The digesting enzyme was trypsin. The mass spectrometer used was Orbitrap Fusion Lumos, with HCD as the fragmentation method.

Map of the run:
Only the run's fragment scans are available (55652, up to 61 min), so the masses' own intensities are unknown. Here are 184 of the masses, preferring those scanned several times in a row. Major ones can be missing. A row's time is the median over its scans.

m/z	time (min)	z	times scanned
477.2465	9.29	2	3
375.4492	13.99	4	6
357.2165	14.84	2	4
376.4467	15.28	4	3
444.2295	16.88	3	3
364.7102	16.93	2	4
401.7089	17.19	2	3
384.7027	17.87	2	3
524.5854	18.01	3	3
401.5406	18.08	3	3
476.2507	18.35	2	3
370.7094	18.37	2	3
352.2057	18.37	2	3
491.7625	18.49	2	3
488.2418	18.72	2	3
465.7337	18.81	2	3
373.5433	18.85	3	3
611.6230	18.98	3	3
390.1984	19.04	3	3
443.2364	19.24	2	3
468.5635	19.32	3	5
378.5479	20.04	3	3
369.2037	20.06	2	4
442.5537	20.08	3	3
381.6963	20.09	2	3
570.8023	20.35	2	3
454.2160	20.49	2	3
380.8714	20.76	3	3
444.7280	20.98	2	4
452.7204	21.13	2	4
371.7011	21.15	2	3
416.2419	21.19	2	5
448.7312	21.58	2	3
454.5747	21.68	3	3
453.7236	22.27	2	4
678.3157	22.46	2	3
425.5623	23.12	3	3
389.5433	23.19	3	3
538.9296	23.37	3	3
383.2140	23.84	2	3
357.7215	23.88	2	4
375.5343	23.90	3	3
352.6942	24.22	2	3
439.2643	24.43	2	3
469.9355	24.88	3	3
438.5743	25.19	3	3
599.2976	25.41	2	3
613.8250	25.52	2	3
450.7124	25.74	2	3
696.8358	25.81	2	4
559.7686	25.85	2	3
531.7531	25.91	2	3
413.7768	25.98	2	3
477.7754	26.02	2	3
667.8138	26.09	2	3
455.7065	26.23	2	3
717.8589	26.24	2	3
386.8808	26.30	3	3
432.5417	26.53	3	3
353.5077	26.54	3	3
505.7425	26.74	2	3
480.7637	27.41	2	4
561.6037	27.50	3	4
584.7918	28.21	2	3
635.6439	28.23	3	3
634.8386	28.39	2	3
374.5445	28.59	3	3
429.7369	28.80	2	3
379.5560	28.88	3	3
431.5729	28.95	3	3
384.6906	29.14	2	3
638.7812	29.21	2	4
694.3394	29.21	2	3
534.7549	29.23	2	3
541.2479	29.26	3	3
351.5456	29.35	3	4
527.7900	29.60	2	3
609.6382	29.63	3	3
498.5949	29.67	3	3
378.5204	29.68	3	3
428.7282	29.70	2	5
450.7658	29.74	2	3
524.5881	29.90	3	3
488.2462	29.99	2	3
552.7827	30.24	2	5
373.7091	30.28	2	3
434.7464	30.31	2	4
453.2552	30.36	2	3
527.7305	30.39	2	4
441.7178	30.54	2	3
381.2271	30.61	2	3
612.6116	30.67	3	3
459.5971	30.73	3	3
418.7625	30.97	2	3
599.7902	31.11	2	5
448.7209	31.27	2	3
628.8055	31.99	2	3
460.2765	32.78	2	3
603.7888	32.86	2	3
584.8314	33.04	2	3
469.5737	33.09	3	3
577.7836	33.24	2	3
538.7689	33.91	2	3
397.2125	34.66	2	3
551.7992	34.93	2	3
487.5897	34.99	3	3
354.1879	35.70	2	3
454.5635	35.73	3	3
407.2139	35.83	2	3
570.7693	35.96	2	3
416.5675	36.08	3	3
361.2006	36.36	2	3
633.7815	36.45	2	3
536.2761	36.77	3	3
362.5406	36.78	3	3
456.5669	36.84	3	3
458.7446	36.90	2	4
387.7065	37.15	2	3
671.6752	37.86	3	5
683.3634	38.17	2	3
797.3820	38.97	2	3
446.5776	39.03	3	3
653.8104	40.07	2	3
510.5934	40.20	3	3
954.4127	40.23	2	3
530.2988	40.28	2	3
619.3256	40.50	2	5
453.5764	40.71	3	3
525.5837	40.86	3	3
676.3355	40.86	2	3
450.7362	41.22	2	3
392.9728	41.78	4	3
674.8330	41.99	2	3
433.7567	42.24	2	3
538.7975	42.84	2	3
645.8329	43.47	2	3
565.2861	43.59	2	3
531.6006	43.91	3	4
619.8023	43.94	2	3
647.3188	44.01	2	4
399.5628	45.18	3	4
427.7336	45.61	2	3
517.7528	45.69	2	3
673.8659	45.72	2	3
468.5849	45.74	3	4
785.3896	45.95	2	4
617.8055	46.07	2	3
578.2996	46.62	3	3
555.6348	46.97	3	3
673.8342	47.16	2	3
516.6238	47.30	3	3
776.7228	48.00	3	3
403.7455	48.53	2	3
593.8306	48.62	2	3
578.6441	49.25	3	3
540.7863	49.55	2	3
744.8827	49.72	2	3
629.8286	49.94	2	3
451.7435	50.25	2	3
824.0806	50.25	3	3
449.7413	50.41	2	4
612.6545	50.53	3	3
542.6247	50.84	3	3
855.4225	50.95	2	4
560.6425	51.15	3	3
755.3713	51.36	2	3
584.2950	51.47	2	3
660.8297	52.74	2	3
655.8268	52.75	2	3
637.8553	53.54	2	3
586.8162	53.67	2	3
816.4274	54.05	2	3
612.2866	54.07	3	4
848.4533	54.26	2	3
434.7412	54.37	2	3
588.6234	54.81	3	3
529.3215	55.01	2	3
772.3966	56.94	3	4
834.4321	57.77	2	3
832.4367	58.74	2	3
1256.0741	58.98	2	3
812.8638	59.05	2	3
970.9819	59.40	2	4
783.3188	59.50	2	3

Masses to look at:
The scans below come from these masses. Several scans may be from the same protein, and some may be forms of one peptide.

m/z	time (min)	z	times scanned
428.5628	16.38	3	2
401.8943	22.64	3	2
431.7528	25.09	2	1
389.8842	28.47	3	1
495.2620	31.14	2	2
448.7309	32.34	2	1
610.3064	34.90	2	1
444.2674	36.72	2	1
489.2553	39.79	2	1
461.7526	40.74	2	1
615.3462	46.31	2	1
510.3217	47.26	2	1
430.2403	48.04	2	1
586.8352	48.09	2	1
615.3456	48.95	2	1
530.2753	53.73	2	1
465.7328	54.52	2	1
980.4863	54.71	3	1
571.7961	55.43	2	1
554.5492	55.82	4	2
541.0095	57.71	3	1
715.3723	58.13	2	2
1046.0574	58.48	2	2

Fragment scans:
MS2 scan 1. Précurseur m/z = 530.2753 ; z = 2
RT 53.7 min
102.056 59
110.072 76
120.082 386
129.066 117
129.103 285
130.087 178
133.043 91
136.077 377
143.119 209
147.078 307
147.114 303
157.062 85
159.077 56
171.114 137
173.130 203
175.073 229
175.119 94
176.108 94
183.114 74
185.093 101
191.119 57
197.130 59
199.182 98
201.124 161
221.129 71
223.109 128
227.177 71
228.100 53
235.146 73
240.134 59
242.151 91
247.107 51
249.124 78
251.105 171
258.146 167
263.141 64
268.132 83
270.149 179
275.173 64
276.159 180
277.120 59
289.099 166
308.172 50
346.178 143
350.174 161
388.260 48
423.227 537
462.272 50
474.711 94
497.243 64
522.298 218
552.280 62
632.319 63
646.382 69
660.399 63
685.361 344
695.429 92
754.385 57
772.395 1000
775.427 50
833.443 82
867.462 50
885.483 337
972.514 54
Assignment: SSLSYVFEK
Posterior probability: 99%
Fragment assignments: y1 (147.114) | y2 (276.159) | y3 (423.227) | y4 (522.298) | y5 (685.361) | y6 (772.395) | y7 (885.483) | y8 (972.514) | b2 (175.073) | y1-H2O (129.103) | y1-NH3 (130.087) | y2-H2O (258.146) | y6-H2O (754.385) | y7-H2O (867.462) | b2-H2O (157.062) | b3-H2O (270.149) | a2 (147.078) | internal SL-CO (173.130) | internal SL-H2O (183.114) | internal SL (201.124) | internal SY-CO (223.109) | internal YV-CO (235.146) | internal FE-CO (249.124) | internal SY (251.105) | internal YV (263.141) | internal FE (277.120) | internal SYV (350.174) | internal SYVF (497.243) | immonium E (102.056) | immonium F (120.082) | immonium Y (136.077)

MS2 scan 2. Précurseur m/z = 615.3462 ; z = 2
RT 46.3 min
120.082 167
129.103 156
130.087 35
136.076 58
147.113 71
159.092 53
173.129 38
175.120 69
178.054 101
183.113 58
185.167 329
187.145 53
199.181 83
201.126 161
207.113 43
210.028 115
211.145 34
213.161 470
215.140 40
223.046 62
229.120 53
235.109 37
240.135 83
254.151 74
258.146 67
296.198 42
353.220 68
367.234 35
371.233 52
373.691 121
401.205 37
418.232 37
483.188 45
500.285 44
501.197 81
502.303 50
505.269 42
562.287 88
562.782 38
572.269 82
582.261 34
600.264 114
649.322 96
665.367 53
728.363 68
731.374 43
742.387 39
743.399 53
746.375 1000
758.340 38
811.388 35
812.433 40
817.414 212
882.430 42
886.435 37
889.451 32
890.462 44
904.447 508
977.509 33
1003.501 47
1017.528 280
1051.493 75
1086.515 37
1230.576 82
Assignment: VLISAPSGSD[Carbamidomethyl]VK
Posterior probability: 75%
Fragment assignments: y1 (147.113) | y3 (418.232) | y4 (505.269) | y5 (562.287) | y6 (649.322) | y7 (746.375) | y7++ (373.691) | y8 (817.414) | y9 (904.447) | y10 (1017.528) | b2 (213.161) | y1-H2O (129.103) | y1-NH3 (130.087) | y3-NH3 (401.205) | y7-H2O (728.363) | y9-H2O (886.435) | a2 (185.167) | internal IS-CO (173.129) | internal IS-H2O (183.113) | internal IS (201.126) | internal PSGSD[Carbamidomethyl] (501.197) | internal PSGSD[Carbamidomethyl]V (600.264)

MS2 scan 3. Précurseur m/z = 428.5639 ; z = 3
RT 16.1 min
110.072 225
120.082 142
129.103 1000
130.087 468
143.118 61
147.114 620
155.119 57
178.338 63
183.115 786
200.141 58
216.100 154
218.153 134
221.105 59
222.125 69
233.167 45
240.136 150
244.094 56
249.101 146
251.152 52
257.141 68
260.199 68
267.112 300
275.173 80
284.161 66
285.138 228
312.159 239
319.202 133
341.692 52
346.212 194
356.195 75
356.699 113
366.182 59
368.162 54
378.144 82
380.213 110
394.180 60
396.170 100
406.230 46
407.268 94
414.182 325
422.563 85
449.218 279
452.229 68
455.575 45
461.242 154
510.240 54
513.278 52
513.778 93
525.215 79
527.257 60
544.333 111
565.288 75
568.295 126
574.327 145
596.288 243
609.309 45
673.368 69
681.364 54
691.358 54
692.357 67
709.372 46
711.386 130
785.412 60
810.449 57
Assignment: EKSQVHLDAGAK selected as M+1
Posterior probability: 90%
Fragment assignments: y1 (147.114) | y2 (218.153) | y3 (275.173) | y4 (346.212) | y5 (461.242) | y6 (574.327) | y7 (711.386) | y7++ (356.195) | y8 (810.449) | y10++ (513.278) | b6 (709.372) | y1-H2O (129.103) | y1-NH3 (130.087) | y2-H2O (200.141) | b2-H2O (240.136) | b6-H2O (691.358) | parent-NH3+++ (422.563) | internal DAG (244.094) | internal HLD (366.182) | internal SQVH (452.229) | immonium H (110.072) | y7++ iso1 (356.699) | y10++ iso1 (513.778) | b6-H2O iso1 (692.357)

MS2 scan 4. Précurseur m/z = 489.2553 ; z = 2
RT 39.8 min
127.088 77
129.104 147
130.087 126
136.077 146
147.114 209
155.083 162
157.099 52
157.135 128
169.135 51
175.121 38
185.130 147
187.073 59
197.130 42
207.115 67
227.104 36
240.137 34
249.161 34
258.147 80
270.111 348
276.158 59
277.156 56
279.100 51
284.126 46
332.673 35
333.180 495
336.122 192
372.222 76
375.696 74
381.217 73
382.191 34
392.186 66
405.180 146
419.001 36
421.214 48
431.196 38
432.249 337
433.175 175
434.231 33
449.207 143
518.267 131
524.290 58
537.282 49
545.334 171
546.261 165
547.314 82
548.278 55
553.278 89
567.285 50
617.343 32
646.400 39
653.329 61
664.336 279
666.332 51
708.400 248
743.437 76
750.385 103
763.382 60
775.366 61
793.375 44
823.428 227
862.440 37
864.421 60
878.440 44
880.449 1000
Assignment: LAEPGEFSK
Posterior probability: 99%
Fragment assignments: y1 (147.114) | y3 (381.217) | y5 (567.285) | y6 (664.336) | y6++ (332.673) | y7 (793.375) | y8 (864.421) | b2 (185.130) | y1-H2O (129.104) | y1-NH3 (130.087) | y7-H2O (775.366) | a2 (157.135)

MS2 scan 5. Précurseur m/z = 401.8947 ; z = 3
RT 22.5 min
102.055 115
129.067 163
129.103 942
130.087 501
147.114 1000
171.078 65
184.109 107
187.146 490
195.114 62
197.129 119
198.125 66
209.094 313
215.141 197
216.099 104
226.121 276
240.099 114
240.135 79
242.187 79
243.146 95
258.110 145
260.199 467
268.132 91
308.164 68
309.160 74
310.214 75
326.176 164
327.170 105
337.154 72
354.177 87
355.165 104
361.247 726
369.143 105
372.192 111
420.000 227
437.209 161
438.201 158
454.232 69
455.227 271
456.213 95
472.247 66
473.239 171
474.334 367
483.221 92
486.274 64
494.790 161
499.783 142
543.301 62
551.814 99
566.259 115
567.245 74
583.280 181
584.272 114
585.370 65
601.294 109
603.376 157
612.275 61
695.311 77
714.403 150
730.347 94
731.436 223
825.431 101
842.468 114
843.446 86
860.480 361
Assignment: TNKEQEITIK
Posterior probability: 99%
Fragment assignments: y1 (147.114) | y2 (260.199) | y3 (361.247) | y4 (474.334) | y5 (603.376) | y6 (731.436) | y7 (860.480) | y8++ (494.790) | y9++ (551.814) | b2 (216.099) | b4 (473.239) | b5 (601.294) | b6 (730.347) | y1-H2O (129.103) | y1-NH3 (130.087) | y2-H2O (242.187) | y5-H2O (585.370) | y6-NH3 (714.403) | y7-H2O (842.468) | y7-NH3 (843.446) | y8-NH3++ (486.274) | y9-NH3++ (543.301) | b3-NH3 (327.170) | b4-H2O (455.227) | b4-NH3 (456.213) | b5-NH3 (584.272) | internal IT-CO (187.146) | internal IT-H2O (197.129) | internal IT (215.141) | internal EQ-H2O (240.099) | internal NK (243.146) | internal EQ (258.110) | internal NKE (372.192) | internal QEIT (472.247) | immonium E (102.055)

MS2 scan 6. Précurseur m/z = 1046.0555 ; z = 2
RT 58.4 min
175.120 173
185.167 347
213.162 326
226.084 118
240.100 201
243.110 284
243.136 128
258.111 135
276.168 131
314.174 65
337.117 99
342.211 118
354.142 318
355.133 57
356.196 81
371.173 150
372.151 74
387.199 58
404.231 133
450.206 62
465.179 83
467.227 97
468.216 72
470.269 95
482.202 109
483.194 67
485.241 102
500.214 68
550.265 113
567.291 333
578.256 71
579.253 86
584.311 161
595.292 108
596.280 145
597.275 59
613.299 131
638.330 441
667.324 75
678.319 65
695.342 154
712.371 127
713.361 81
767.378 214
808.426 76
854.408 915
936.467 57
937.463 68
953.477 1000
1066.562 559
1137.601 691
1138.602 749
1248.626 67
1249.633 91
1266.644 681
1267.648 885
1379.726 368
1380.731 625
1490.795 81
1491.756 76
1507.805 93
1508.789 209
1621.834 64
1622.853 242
Assignment: VLEQNQLEAIVSEAYQTR
Posterior probability: 90%
Fragment assignments: y1 (175.120) | y2 (276.168) | y3 (404.231) | y4 (567.291) | y5 (638.330) | y6 (767.378) | y7 (854.408) | y8 (953.477) | y9 (1066.562) | y10 (1137.601) | y11 (1266.644) | y12 (1379.726) | y13 (1507.805) | y14 (1621.834) | b2 (213.162) | b3 (342.211) | b4 (470.269) | b5 (584.311) | b6 (712.371) | y3-NH3 (387.199) | y4-NH3 (550.265) | y11-H2O (1248.626) | y11-NH3 (1249.633) | b6-NH3 (695.342) | b7-NH3 (808.426) | b8-NH3 (937.463) | a2 (185.167) | internal EQ-H2O (240.100) | internal QN (243.110) | internal LE (243.136) | internal EQ (258.111) | internal LEA (314.174) | internal NQL (356.196) | internal QNQ (371.173) | internal LEQN (485.241) | internal EQNQ (500.214) | y10 iso1 (1138.602) | y11 iso1 (1267.648)

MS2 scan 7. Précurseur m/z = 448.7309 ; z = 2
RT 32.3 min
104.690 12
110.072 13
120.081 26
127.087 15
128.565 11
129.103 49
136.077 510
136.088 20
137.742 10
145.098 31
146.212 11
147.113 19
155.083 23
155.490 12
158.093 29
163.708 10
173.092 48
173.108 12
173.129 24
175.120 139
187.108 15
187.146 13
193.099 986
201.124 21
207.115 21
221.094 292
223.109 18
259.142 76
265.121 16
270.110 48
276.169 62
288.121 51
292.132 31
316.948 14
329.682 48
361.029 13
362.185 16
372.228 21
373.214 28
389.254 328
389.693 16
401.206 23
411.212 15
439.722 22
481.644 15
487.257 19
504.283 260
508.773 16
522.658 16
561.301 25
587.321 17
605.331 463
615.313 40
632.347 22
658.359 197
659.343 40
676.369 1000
Assignment: GYATDITR
Posterior probability: 99%
Fragment assignments: y1 (175.120) | y2 (276.169) | y3 (389.254) | y4 (504.283) | y5 (605.331) | y6 (676.369) | b2 (221.094) | b3 (292.132) | y1-NH3 (158.093) | y2-NH3 (259.142) | y3-NH3 (372.228) | y4-NH3 (487.257) | y5-H2O (587.321) | y6-H2O (658.359) | y6-NH3 (659.343) | y6-H2O++ (329.682) | y7-H2O++ (411.212) | a2 (193.099) | parent-H2O++ (439.722) | internal AT-CO (145.098) | internal AT-H2O (155.083) | internal AT (173.092) | internal ATD-H2O (270.110) | internal ATD (288.121) | internal ATDI (401.206) | immonium Y (136.077)

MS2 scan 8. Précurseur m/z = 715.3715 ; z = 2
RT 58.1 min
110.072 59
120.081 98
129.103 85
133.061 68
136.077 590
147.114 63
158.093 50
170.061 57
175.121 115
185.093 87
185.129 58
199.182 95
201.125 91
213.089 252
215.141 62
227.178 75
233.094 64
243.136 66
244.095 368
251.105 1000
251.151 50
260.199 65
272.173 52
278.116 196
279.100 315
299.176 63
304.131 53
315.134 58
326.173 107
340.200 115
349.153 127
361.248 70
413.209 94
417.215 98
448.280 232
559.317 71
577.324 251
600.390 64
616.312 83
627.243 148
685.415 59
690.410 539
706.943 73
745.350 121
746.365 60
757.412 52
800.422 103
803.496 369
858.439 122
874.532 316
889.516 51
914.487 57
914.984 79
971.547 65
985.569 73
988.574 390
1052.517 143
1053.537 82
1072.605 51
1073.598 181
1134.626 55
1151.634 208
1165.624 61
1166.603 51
Assignment: DYYNAIIESTLK
Posterior probability: 99%
Fragment assignments: y1 (147.114) | y2 (260.199) | y3 (361.248) | y4 (448.280) | y5 (577.324) | y6 (690.410) | y7 (803.496) | y8 (874.532) | y9 (988.574) | y10 (1151.634) | b2 (279.100) | b5 (627.243) | y1-H2O (129.103) | y5-H2O (559.317) | y9-NH3 (971.547) | a2 (251.105) | internal AI (185.129) | internal II-CO (199.182) | internal TL (215.141) | internal II (227.178) | internal IE (243.136) | internal YN (278.116) | internal NAI (299.176) | internal YNA (349.153) | immonium Y (136.077)

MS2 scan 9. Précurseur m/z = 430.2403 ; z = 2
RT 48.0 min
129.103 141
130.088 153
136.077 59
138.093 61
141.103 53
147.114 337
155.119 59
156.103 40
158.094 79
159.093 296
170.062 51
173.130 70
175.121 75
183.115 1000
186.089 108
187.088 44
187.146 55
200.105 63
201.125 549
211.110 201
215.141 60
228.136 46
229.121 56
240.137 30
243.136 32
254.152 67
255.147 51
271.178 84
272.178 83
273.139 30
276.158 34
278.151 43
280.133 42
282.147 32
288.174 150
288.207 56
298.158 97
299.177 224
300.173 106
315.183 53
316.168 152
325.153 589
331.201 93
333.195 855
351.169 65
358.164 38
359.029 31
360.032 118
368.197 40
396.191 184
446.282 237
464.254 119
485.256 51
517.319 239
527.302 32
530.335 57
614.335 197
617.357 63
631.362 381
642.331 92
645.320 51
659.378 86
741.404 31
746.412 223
Assignment: EVNALWK
Posterior probability: 99%
Fragment assignments: y1 (147.114) | y2 (333.195) | y3 (446.282) | y4 (517.319) | y5 (631.362) | b2 (229.121) | y1-H2O (129.103) | y1-NH3 (130.088) | y2-H2O (315.183) | y2-NH3 (316.168) | y5-NH3 (614.335) | b2-H2O (211.110) | b3-H2O (325.153) | b4-H2O (396.191) | a2 (201.125) | internal NA-CO (158.094) | internal NA (186.089) | internal LW-CO (272.178) | internal NAL (299.177) | internal LW (300.173) | internal NALW (485.256) | immonium W (159.093)

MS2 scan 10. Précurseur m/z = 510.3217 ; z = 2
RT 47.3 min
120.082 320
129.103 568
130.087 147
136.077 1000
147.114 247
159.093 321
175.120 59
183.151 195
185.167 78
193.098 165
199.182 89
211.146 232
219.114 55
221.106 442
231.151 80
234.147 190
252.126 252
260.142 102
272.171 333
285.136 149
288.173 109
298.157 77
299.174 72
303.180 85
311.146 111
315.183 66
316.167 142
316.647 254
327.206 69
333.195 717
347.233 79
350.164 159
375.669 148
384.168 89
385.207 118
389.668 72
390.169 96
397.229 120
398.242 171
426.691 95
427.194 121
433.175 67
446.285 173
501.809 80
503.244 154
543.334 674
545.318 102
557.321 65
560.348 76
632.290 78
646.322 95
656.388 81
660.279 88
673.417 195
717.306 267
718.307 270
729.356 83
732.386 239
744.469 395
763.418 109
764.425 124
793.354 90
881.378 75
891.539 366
Assignment: KFAINVISK
Posterior probability: 99%
Fragment assignments: y1 (147.114) | y2 (234.147) | y3 (347.233) | y5 (560.348) | y7 (744.469) | y8 (891.539) | b6 (673.417) | y1-H2O (129.103) | y1-NH3 (130.087) | b6-NH3 (656.388) | parent-NH3++ (501.809) | immonium F (120.082)

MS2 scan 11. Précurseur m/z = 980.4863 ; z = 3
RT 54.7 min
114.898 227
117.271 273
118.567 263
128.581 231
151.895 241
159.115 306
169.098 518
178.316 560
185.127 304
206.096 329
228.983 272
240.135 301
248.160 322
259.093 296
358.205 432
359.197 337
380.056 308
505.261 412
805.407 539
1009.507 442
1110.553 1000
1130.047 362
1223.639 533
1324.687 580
Assignment: VSAGSGQNLASQTYNHTITGFATQEQTK
Posterior probability: 90%
Fragment assignments: y2 (248.160) | y4 (505.261) | y7 (805.407) | y9 (1009.507) | y10 (1110.553) | y11 (1223.639) | y12 (1324.687) | y3-H2O (358.205) | y3-NH3 (359.197) | b2-H2O (169.098) | b3-H2O (240.135) | a2 (159.115)

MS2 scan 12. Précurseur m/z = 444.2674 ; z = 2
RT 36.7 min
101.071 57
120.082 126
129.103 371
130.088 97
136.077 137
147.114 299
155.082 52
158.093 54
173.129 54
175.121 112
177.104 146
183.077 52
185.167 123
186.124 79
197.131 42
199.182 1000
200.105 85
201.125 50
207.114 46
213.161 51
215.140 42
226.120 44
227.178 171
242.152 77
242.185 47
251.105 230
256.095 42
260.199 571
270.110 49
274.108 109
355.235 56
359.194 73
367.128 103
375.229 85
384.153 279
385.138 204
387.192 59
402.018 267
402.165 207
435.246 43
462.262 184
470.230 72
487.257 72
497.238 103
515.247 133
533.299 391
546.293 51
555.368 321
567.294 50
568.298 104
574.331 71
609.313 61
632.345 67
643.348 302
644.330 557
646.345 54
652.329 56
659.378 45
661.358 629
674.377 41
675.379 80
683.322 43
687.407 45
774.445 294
Assignment: IIQASDIK
Posterior probability: 99%
Fragment assignments: y1 (147.114) | y2 (260.199) | y3 (375.229) | y4 (462.262) | y5 (533.299) | y6 (661.358) | y7 (774.445) | b2 (227.178) | b3 (355.235) | y1-H2O (129.103) | y1-NH3 (130.088) | y6-H2O (643.348) | y6-NH3 (644.330) | a2 (199.182) | internal QA (200.105) | internal IQ (242.152) | internal ASD-H2O (256.095) | internal ASD (274.108) | internal ASDI (387.192) | internal QASD (402.165) | immonium Q (101.071)

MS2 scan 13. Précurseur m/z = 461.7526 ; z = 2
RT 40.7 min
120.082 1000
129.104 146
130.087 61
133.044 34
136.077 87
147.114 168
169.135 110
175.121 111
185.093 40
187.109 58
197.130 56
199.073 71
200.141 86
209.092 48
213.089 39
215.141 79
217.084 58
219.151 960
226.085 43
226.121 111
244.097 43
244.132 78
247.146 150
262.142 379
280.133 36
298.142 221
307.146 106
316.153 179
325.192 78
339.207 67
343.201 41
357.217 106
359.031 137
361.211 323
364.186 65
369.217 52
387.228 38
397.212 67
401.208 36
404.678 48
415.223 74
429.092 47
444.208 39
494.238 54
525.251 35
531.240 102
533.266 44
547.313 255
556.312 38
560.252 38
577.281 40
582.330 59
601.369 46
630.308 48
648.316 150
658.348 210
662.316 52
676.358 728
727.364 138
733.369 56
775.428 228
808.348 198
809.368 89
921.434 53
Assignment: FVESVVDK
Posterior probability: 99%
Fragment assignments: y1 (147.114) | y2 (262.142) | y3 (361.211) | y5 (547.313) | y6 (676.358) | y7 (775.428) | b2 (247.146) | y1-H2O (129.104) | y1-NH3 (130.087) | y2-H2O (244.132) | y3-H2O (343.201) | y6-H2O (658.348) | a2 (219.151) | internal SV (187.109) | internal ES-H2O (199.073) | internal ES (217.084) | internal VES-H2O (298.142) | internal VES (316.153) | internal SVVD (401.208) | internal VESV (415.223) | immonium F (120.082)

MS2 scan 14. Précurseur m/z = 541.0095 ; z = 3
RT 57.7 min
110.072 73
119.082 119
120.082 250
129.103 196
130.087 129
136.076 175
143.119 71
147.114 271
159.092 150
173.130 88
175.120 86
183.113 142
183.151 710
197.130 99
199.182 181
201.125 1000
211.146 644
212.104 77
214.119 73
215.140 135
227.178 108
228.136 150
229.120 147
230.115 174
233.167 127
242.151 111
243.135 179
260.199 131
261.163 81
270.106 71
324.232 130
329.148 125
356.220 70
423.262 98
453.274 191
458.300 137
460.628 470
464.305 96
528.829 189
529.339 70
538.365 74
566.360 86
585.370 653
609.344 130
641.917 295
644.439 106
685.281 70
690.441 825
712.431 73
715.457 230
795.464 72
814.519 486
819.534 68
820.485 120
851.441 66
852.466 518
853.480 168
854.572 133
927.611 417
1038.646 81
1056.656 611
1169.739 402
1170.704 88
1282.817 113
Assignment: AGIPLIEIVTRPTIK
Posterior probability: 99%
Fragment assignments: y1 (147.114) | y2 (260.199) | y4 (458.300) | y6 (715.457) | y7 (814.519) | y8 (927.611) | y8++ (464.305) | y9 (1056.656) | y9++ (528.829) | y10 (1169.739) | y10++ (585.370) | y11 (1282.817) | y11++ (641.917) | y12++ (690.441) | y12+++ (460.628) | b3 (242.151) | y1-H2O (129.103) | y1-NH3 (130.087) | y9-H2O (1038.646) | internal IPL (324.232) | internal LIE (356.220) | internal PLIE (453.274) | internal PLIEI (566.360)

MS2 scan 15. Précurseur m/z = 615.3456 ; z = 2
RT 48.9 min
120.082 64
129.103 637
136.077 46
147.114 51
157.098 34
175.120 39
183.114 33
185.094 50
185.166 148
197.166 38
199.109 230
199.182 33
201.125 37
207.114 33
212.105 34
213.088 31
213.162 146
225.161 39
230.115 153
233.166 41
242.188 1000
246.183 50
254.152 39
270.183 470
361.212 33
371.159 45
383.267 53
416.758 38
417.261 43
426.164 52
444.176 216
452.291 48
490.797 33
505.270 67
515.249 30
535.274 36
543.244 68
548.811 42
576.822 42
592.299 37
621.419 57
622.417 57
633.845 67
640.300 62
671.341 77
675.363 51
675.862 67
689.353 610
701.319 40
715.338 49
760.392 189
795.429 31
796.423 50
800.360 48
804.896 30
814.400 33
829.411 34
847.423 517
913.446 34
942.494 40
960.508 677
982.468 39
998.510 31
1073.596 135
Assignment: [Carbamidomethyl]-VLISAPSGSDVK
Posterior probability: 80%
Fragment assignments: y1 (147.114) | y2 (246.183) | y3 (361.212) | y5 (505.270) | y6 (592.299) | y7 (689.353) | y8 (760.392) | y9 (847.423) | y10 (960.508) | y11 (1073.596) | b1 (157.098) | b2 (270.183) | b3 (383.267) | y7-H2O (671.341) | y9-H2O (829.411) | y10-H2O (942.494) | b4-H2O (452.291) | a1 (129.103) | a2 (242.188) | internal IS-H2O (183.114) | internal PS (185.094) | internal IS (201.125) | internal PSGSD (444.176) | internal PSGSDV (543.244)

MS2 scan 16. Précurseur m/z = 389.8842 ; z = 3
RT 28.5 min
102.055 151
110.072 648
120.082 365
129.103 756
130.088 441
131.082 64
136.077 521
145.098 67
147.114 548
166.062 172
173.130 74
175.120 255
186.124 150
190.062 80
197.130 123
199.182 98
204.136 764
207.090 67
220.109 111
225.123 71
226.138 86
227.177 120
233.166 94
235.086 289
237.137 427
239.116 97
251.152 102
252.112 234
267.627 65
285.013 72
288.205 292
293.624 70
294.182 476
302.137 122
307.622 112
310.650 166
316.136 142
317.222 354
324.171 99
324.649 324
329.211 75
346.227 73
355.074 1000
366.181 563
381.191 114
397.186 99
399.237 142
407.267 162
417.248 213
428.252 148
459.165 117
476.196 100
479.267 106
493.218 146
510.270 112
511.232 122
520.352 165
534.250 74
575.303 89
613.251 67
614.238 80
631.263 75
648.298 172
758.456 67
Assignment: NHSATHLLFK
Posterior probability: 99%
Fragment assignments: y1 (147.114) | y2 (294.182) | y3 (407.267) | y3++ (204.136) | y4 (520.352) | y5++ (329.211) | y6 (758.456) | b2 (252.112) | b5 (511.232) | b6 (648.298) | b6++ (324.649) | b7++ (381.191) | y1-H2O (129.103) | y1-NH3 (130.088) | b2-NH3 (235.086) | b5-H2O (493.218) | b6-NH3 (631.263) | b6-NH3++ (316.136) | internal HSAT (397.186) | immonium H (110.072) | immonium F (120.082)

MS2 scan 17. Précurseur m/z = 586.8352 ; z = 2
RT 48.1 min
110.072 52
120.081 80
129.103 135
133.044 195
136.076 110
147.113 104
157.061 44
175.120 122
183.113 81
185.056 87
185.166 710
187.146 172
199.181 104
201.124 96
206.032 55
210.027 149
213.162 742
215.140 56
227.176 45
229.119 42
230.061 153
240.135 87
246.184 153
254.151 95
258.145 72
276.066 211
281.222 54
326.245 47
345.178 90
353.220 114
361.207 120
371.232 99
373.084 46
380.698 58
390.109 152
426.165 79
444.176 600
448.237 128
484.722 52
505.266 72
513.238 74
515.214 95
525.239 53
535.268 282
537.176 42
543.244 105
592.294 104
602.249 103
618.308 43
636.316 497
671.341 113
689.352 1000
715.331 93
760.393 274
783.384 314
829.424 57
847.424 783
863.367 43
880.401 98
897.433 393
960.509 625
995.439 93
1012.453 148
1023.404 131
Assignment: VLISAPSGSDVK
Posterior probability: 99%
Fragment assignments: y1 (147.113) | y2 (246.184) | y3 (361.207) | y4 (448.237) | y5 (505.266) | y6 (592.294) | y7 (689.352) | y7++ (345.178) | y8 (760.393) | y8++ (380.698) | y9 (847.424) | y10 (960.509) | b2 (213.162) | b3 (326.245) | y1-H2O (129.103) | y7-H2O (671.341) | y9-H2O (829.424) | a2 (185.166) | internal IS-H2O (183.113) | internal LI-CO (199.181) | internal IS (201.124) | internal LI (227.176) | internal PSGSD (444.176) | internal PSGSDV (543.244)
Probably mixed in: C[Carbamidomethyl]DNFTSSWR [z=2] - y1 (175.120) | b2 (276.066) | b3 (390.109) | y4 (535.268) | y5 (636.316) | y6 (783.384) | y7 (897.433) | y8 (1012.453)

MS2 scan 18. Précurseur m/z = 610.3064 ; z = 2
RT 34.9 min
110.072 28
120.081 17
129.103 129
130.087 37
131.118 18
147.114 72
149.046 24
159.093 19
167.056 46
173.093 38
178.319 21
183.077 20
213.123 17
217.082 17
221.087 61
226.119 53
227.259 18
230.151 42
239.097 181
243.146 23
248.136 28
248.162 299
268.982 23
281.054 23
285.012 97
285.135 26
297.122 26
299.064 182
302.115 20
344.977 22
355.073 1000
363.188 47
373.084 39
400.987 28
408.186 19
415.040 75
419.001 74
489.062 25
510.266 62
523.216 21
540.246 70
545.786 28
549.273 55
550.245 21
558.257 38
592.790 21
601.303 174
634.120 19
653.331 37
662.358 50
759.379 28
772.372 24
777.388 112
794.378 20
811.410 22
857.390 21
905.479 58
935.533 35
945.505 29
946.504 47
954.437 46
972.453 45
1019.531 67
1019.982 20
Assignment: EANKDLWDTK
Posterior probability: 99%
Fragment assignments: y1 (147.114) | y2 (248.162) | y3 (363.188) | y4 (549.273) | y5 (662.358) | y6 (777.388) | y7 (905.479) | y8 (1019.531) | y8++ (510.266) | y9++ (545.786) | b5 (558.257) | b8 (972.453) | y1-H2O (129.103) | y1-NH3 (130.087) | y2-H2O (230.151) | y6-H2O (759.379) | b2-H2O (183.077) | b3-H2O (297.122) | b5-H2O (540.246) | b6-H2O (653.331) | b8-H2O (954.437) | a2 (173.093) | parent-H2O++ (601.303) | immonium W (159.093)

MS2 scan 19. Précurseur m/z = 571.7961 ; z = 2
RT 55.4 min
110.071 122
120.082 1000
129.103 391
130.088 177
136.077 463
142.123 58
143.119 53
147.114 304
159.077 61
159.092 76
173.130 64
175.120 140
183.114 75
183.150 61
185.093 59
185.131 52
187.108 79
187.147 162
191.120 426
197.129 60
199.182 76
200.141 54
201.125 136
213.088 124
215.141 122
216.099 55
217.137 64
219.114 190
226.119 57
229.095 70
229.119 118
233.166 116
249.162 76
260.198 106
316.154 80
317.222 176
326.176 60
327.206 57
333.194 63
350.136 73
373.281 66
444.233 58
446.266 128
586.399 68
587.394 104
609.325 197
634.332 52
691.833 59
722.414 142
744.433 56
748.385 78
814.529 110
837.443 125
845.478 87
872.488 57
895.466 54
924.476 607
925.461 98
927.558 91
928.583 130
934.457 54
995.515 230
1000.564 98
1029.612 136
Assignment: FASDLYEGLK
Posterior probability: 99%
Fragment assignments: y1 (147.114) | y2 (260.198) | y3 (317.222) | y4 (446.266) | y5 (609.325) | y6 (722.414) | y7 (837.443) | y8 (924.476) | y9 (995.515) | b2 (219.114) | y1-H2O (129.103) | y1-NH3 (130.088) | a2 (191.120) | internal AS (159.077) | internal DL-CO (201.125) | internal DL (229.119) | internal SDL (316.154) | internal YEG (350.136) | immonium F (120.082) | immonium Y (136.077)

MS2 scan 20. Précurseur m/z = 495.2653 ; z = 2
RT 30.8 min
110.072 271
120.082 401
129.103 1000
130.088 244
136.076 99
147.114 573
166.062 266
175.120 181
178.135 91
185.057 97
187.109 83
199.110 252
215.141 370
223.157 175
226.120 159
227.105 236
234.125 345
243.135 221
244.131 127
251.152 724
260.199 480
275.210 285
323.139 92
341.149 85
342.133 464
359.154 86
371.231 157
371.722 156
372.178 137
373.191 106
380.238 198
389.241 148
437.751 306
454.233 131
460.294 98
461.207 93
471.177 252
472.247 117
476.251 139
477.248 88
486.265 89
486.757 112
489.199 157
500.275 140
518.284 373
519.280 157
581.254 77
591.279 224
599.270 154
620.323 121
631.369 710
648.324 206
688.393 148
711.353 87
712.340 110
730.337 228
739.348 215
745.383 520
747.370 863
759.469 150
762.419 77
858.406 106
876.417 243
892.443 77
Assignment: DDKIEELK
Posterior probability: 99%
Fragment assignments: y1 (147.114) | y2 (260.199) | y3 (389.241) | y4 (518.284) | y5 (631.369) | y6 (759.469) | y6++ (380.238) | y7++ (437.751) | b3 (359.154) | b4 (472.247) | b6 (730.337) | y1-H2O (129.103) | y1-NH3 (130.088) | y3-H2O (371.231) | y4-H2O (500.275) | y6-NH3++ (371.722) | b3-H2O (341.149) | b3-NH3 (342.133) | b4-H2O (454.233) | parent-H2O++ (486.265) | parent-NH3++ (486.757) | internal IEE (372.178)
Probably mixed in: LHPEDFPEEDKK [z=3] - b2 (251.152) | y2 (275.210) | b4 (477.248) | y4 (519.280) | y5 (648.324) | b6 (739.348) | y6 (745.383)

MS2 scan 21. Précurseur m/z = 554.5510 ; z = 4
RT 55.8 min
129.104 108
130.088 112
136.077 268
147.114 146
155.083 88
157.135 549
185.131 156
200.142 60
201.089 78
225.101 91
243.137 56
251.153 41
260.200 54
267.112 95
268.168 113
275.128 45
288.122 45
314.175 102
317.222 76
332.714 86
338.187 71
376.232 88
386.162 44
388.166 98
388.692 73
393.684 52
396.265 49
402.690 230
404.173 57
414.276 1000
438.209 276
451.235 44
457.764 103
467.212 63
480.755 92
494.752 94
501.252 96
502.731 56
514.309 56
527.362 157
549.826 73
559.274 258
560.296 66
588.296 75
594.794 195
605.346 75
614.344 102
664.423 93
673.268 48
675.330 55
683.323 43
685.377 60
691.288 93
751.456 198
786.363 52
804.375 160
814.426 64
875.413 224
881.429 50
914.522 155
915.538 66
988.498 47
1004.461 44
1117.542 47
Assignment: ALEHHSEAIEALYSHIPGLK
Posterior probability: 99%
Fragment assignments: y1 (147.114) | y2 (260.200) | y3 (317.222) | y4 (414.276) | y5 (527.362) | y6 (664.423) | y6++ (332.714) | y7 (751.456) | y7++ (376.232) | y8 (914.522) | y8++ (457.764) | y9++ (514.309) | y10++ (549.826) | y11++ (614.344) | b2 (185.131) | b3 (314.175) | b4 (451.235) | b5 (588.296) | b6 (675.330) | b7 (804.375) | b7++ (402.690) | b8 (875.413) | b8++ (438.209) | b9 (988.498) | b9++ (494.752) | b10 (1117.542) | b10++ (559.274) | b11++ (594.794) | y1-H2O (129.104) | y1-NH3 (130.088) | y4-H2O (396.265) | y11-H2O++ (605.346) | b7-H2O (786.363) | b7-H2O++ (393.684) | a2 (157.135) | internal PG (155.083) | internal EA (201.089) | internal HS (225.101) | internal LE (243.137) | internal HI (251.153) | internal EH (267.112) | internal IPG (268.168) | internal HH (275.128) | internal SEA (288.122) | internal SHI (338.187) | internal EHH-H2O (386.162) | internal YSH (388.166) | internal EHH (404.173) | internal LYSH (501.252) | immonium Y (136.077)

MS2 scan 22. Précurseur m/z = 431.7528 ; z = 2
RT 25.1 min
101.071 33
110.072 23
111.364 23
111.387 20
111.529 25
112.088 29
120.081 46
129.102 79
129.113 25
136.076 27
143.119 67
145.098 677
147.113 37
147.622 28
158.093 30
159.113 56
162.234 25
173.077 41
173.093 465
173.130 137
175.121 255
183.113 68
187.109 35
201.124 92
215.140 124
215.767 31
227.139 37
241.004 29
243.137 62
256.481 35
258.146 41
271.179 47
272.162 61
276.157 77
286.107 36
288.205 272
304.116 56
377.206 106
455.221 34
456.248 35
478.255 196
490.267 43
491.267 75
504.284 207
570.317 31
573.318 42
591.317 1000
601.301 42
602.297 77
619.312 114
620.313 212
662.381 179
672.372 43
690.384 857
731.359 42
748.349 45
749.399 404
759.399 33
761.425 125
Assignment: ISAITTEK
Posterior probability: 99%
Fragment assignments: y1 (147.113) | y2 (276.157) | y3 (377.206) | y4 (478.255) | y6 (662.381) | y7 (749.399) | b2 (201.124) | b3 (272.162) | y1-H2O (129.102) | y2-H2O (258.146) | y5-H2O (573.318) | b2-H2O (183.113) | a2 (173.130)

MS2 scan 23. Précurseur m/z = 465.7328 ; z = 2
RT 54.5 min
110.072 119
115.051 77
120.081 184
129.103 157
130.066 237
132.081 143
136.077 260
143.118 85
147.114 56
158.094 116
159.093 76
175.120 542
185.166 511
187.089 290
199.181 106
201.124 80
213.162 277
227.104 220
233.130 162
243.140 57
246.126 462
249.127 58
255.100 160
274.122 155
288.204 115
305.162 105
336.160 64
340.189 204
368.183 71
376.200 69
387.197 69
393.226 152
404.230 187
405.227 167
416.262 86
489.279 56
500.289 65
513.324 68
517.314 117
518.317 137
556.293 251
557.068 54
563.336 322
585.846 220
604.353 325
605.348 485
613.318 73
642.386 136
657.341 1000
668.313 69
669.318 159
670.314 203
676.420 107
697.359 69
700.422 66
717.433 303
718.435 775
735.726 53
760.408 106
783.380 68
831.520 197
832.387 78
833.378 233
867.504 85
Assignment: SWTYAFR
Posterior probability: 95%
Fragment assignments: y1 (175.120) | y3 (393.226) | y4 (556.293) | y5 (657.341) | b2 (274.122) | y1-NH3 (158.094) | y2-NH3 (305.162) | y3-NH3 (376.200) | a2 (246.126) | internal TYA (336.160) | immonium F (120.081) | immonium Y (136.077) | immonium W (159.093)

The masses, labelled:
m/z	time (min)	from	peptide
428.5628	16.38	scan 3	EKSQVHLDAGAK selected as M+1
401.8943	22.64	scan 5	TNKEQEITIK
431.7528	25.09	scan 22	ISAITTEK
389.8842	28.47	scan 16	NHSATHLLFK
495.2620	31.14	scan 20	DDKIEELK
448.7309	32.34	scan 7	GYATDITR
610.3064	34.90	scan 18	EANKDLWDTK
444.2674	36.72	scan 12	IIQASDIK
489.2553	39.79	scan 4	LAEPGEFSK
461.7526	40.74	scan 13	FVESVVDK
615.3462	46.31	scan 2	VLISAPSGSD[Carbamidomethyl]VK (uncertain)
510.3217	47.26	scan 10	KFAINVISK
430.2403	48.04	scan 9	EVNALWK
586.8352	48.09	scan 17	VLISAPSGSDVK
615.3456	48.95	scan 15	[Carbamidomethyl]-VLISAPSGSDVK (uncertain)
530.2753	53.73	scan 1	SSLSYVFEK
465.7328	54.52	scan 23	SWTYAFR
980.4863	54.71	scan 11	VSAGSGQNLASQTYNHTITGFATQEQTK
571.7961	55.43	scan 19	FASDLYEGLK
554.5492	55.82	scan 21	ALEHHSEAIEALYSHIPGLK
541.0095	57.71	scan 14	AGIPLIEIVTRPTIK
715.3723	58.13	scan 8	DYYNAIIESTLK
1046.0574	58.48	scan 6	VLEQNQLEAIVSEAYQTR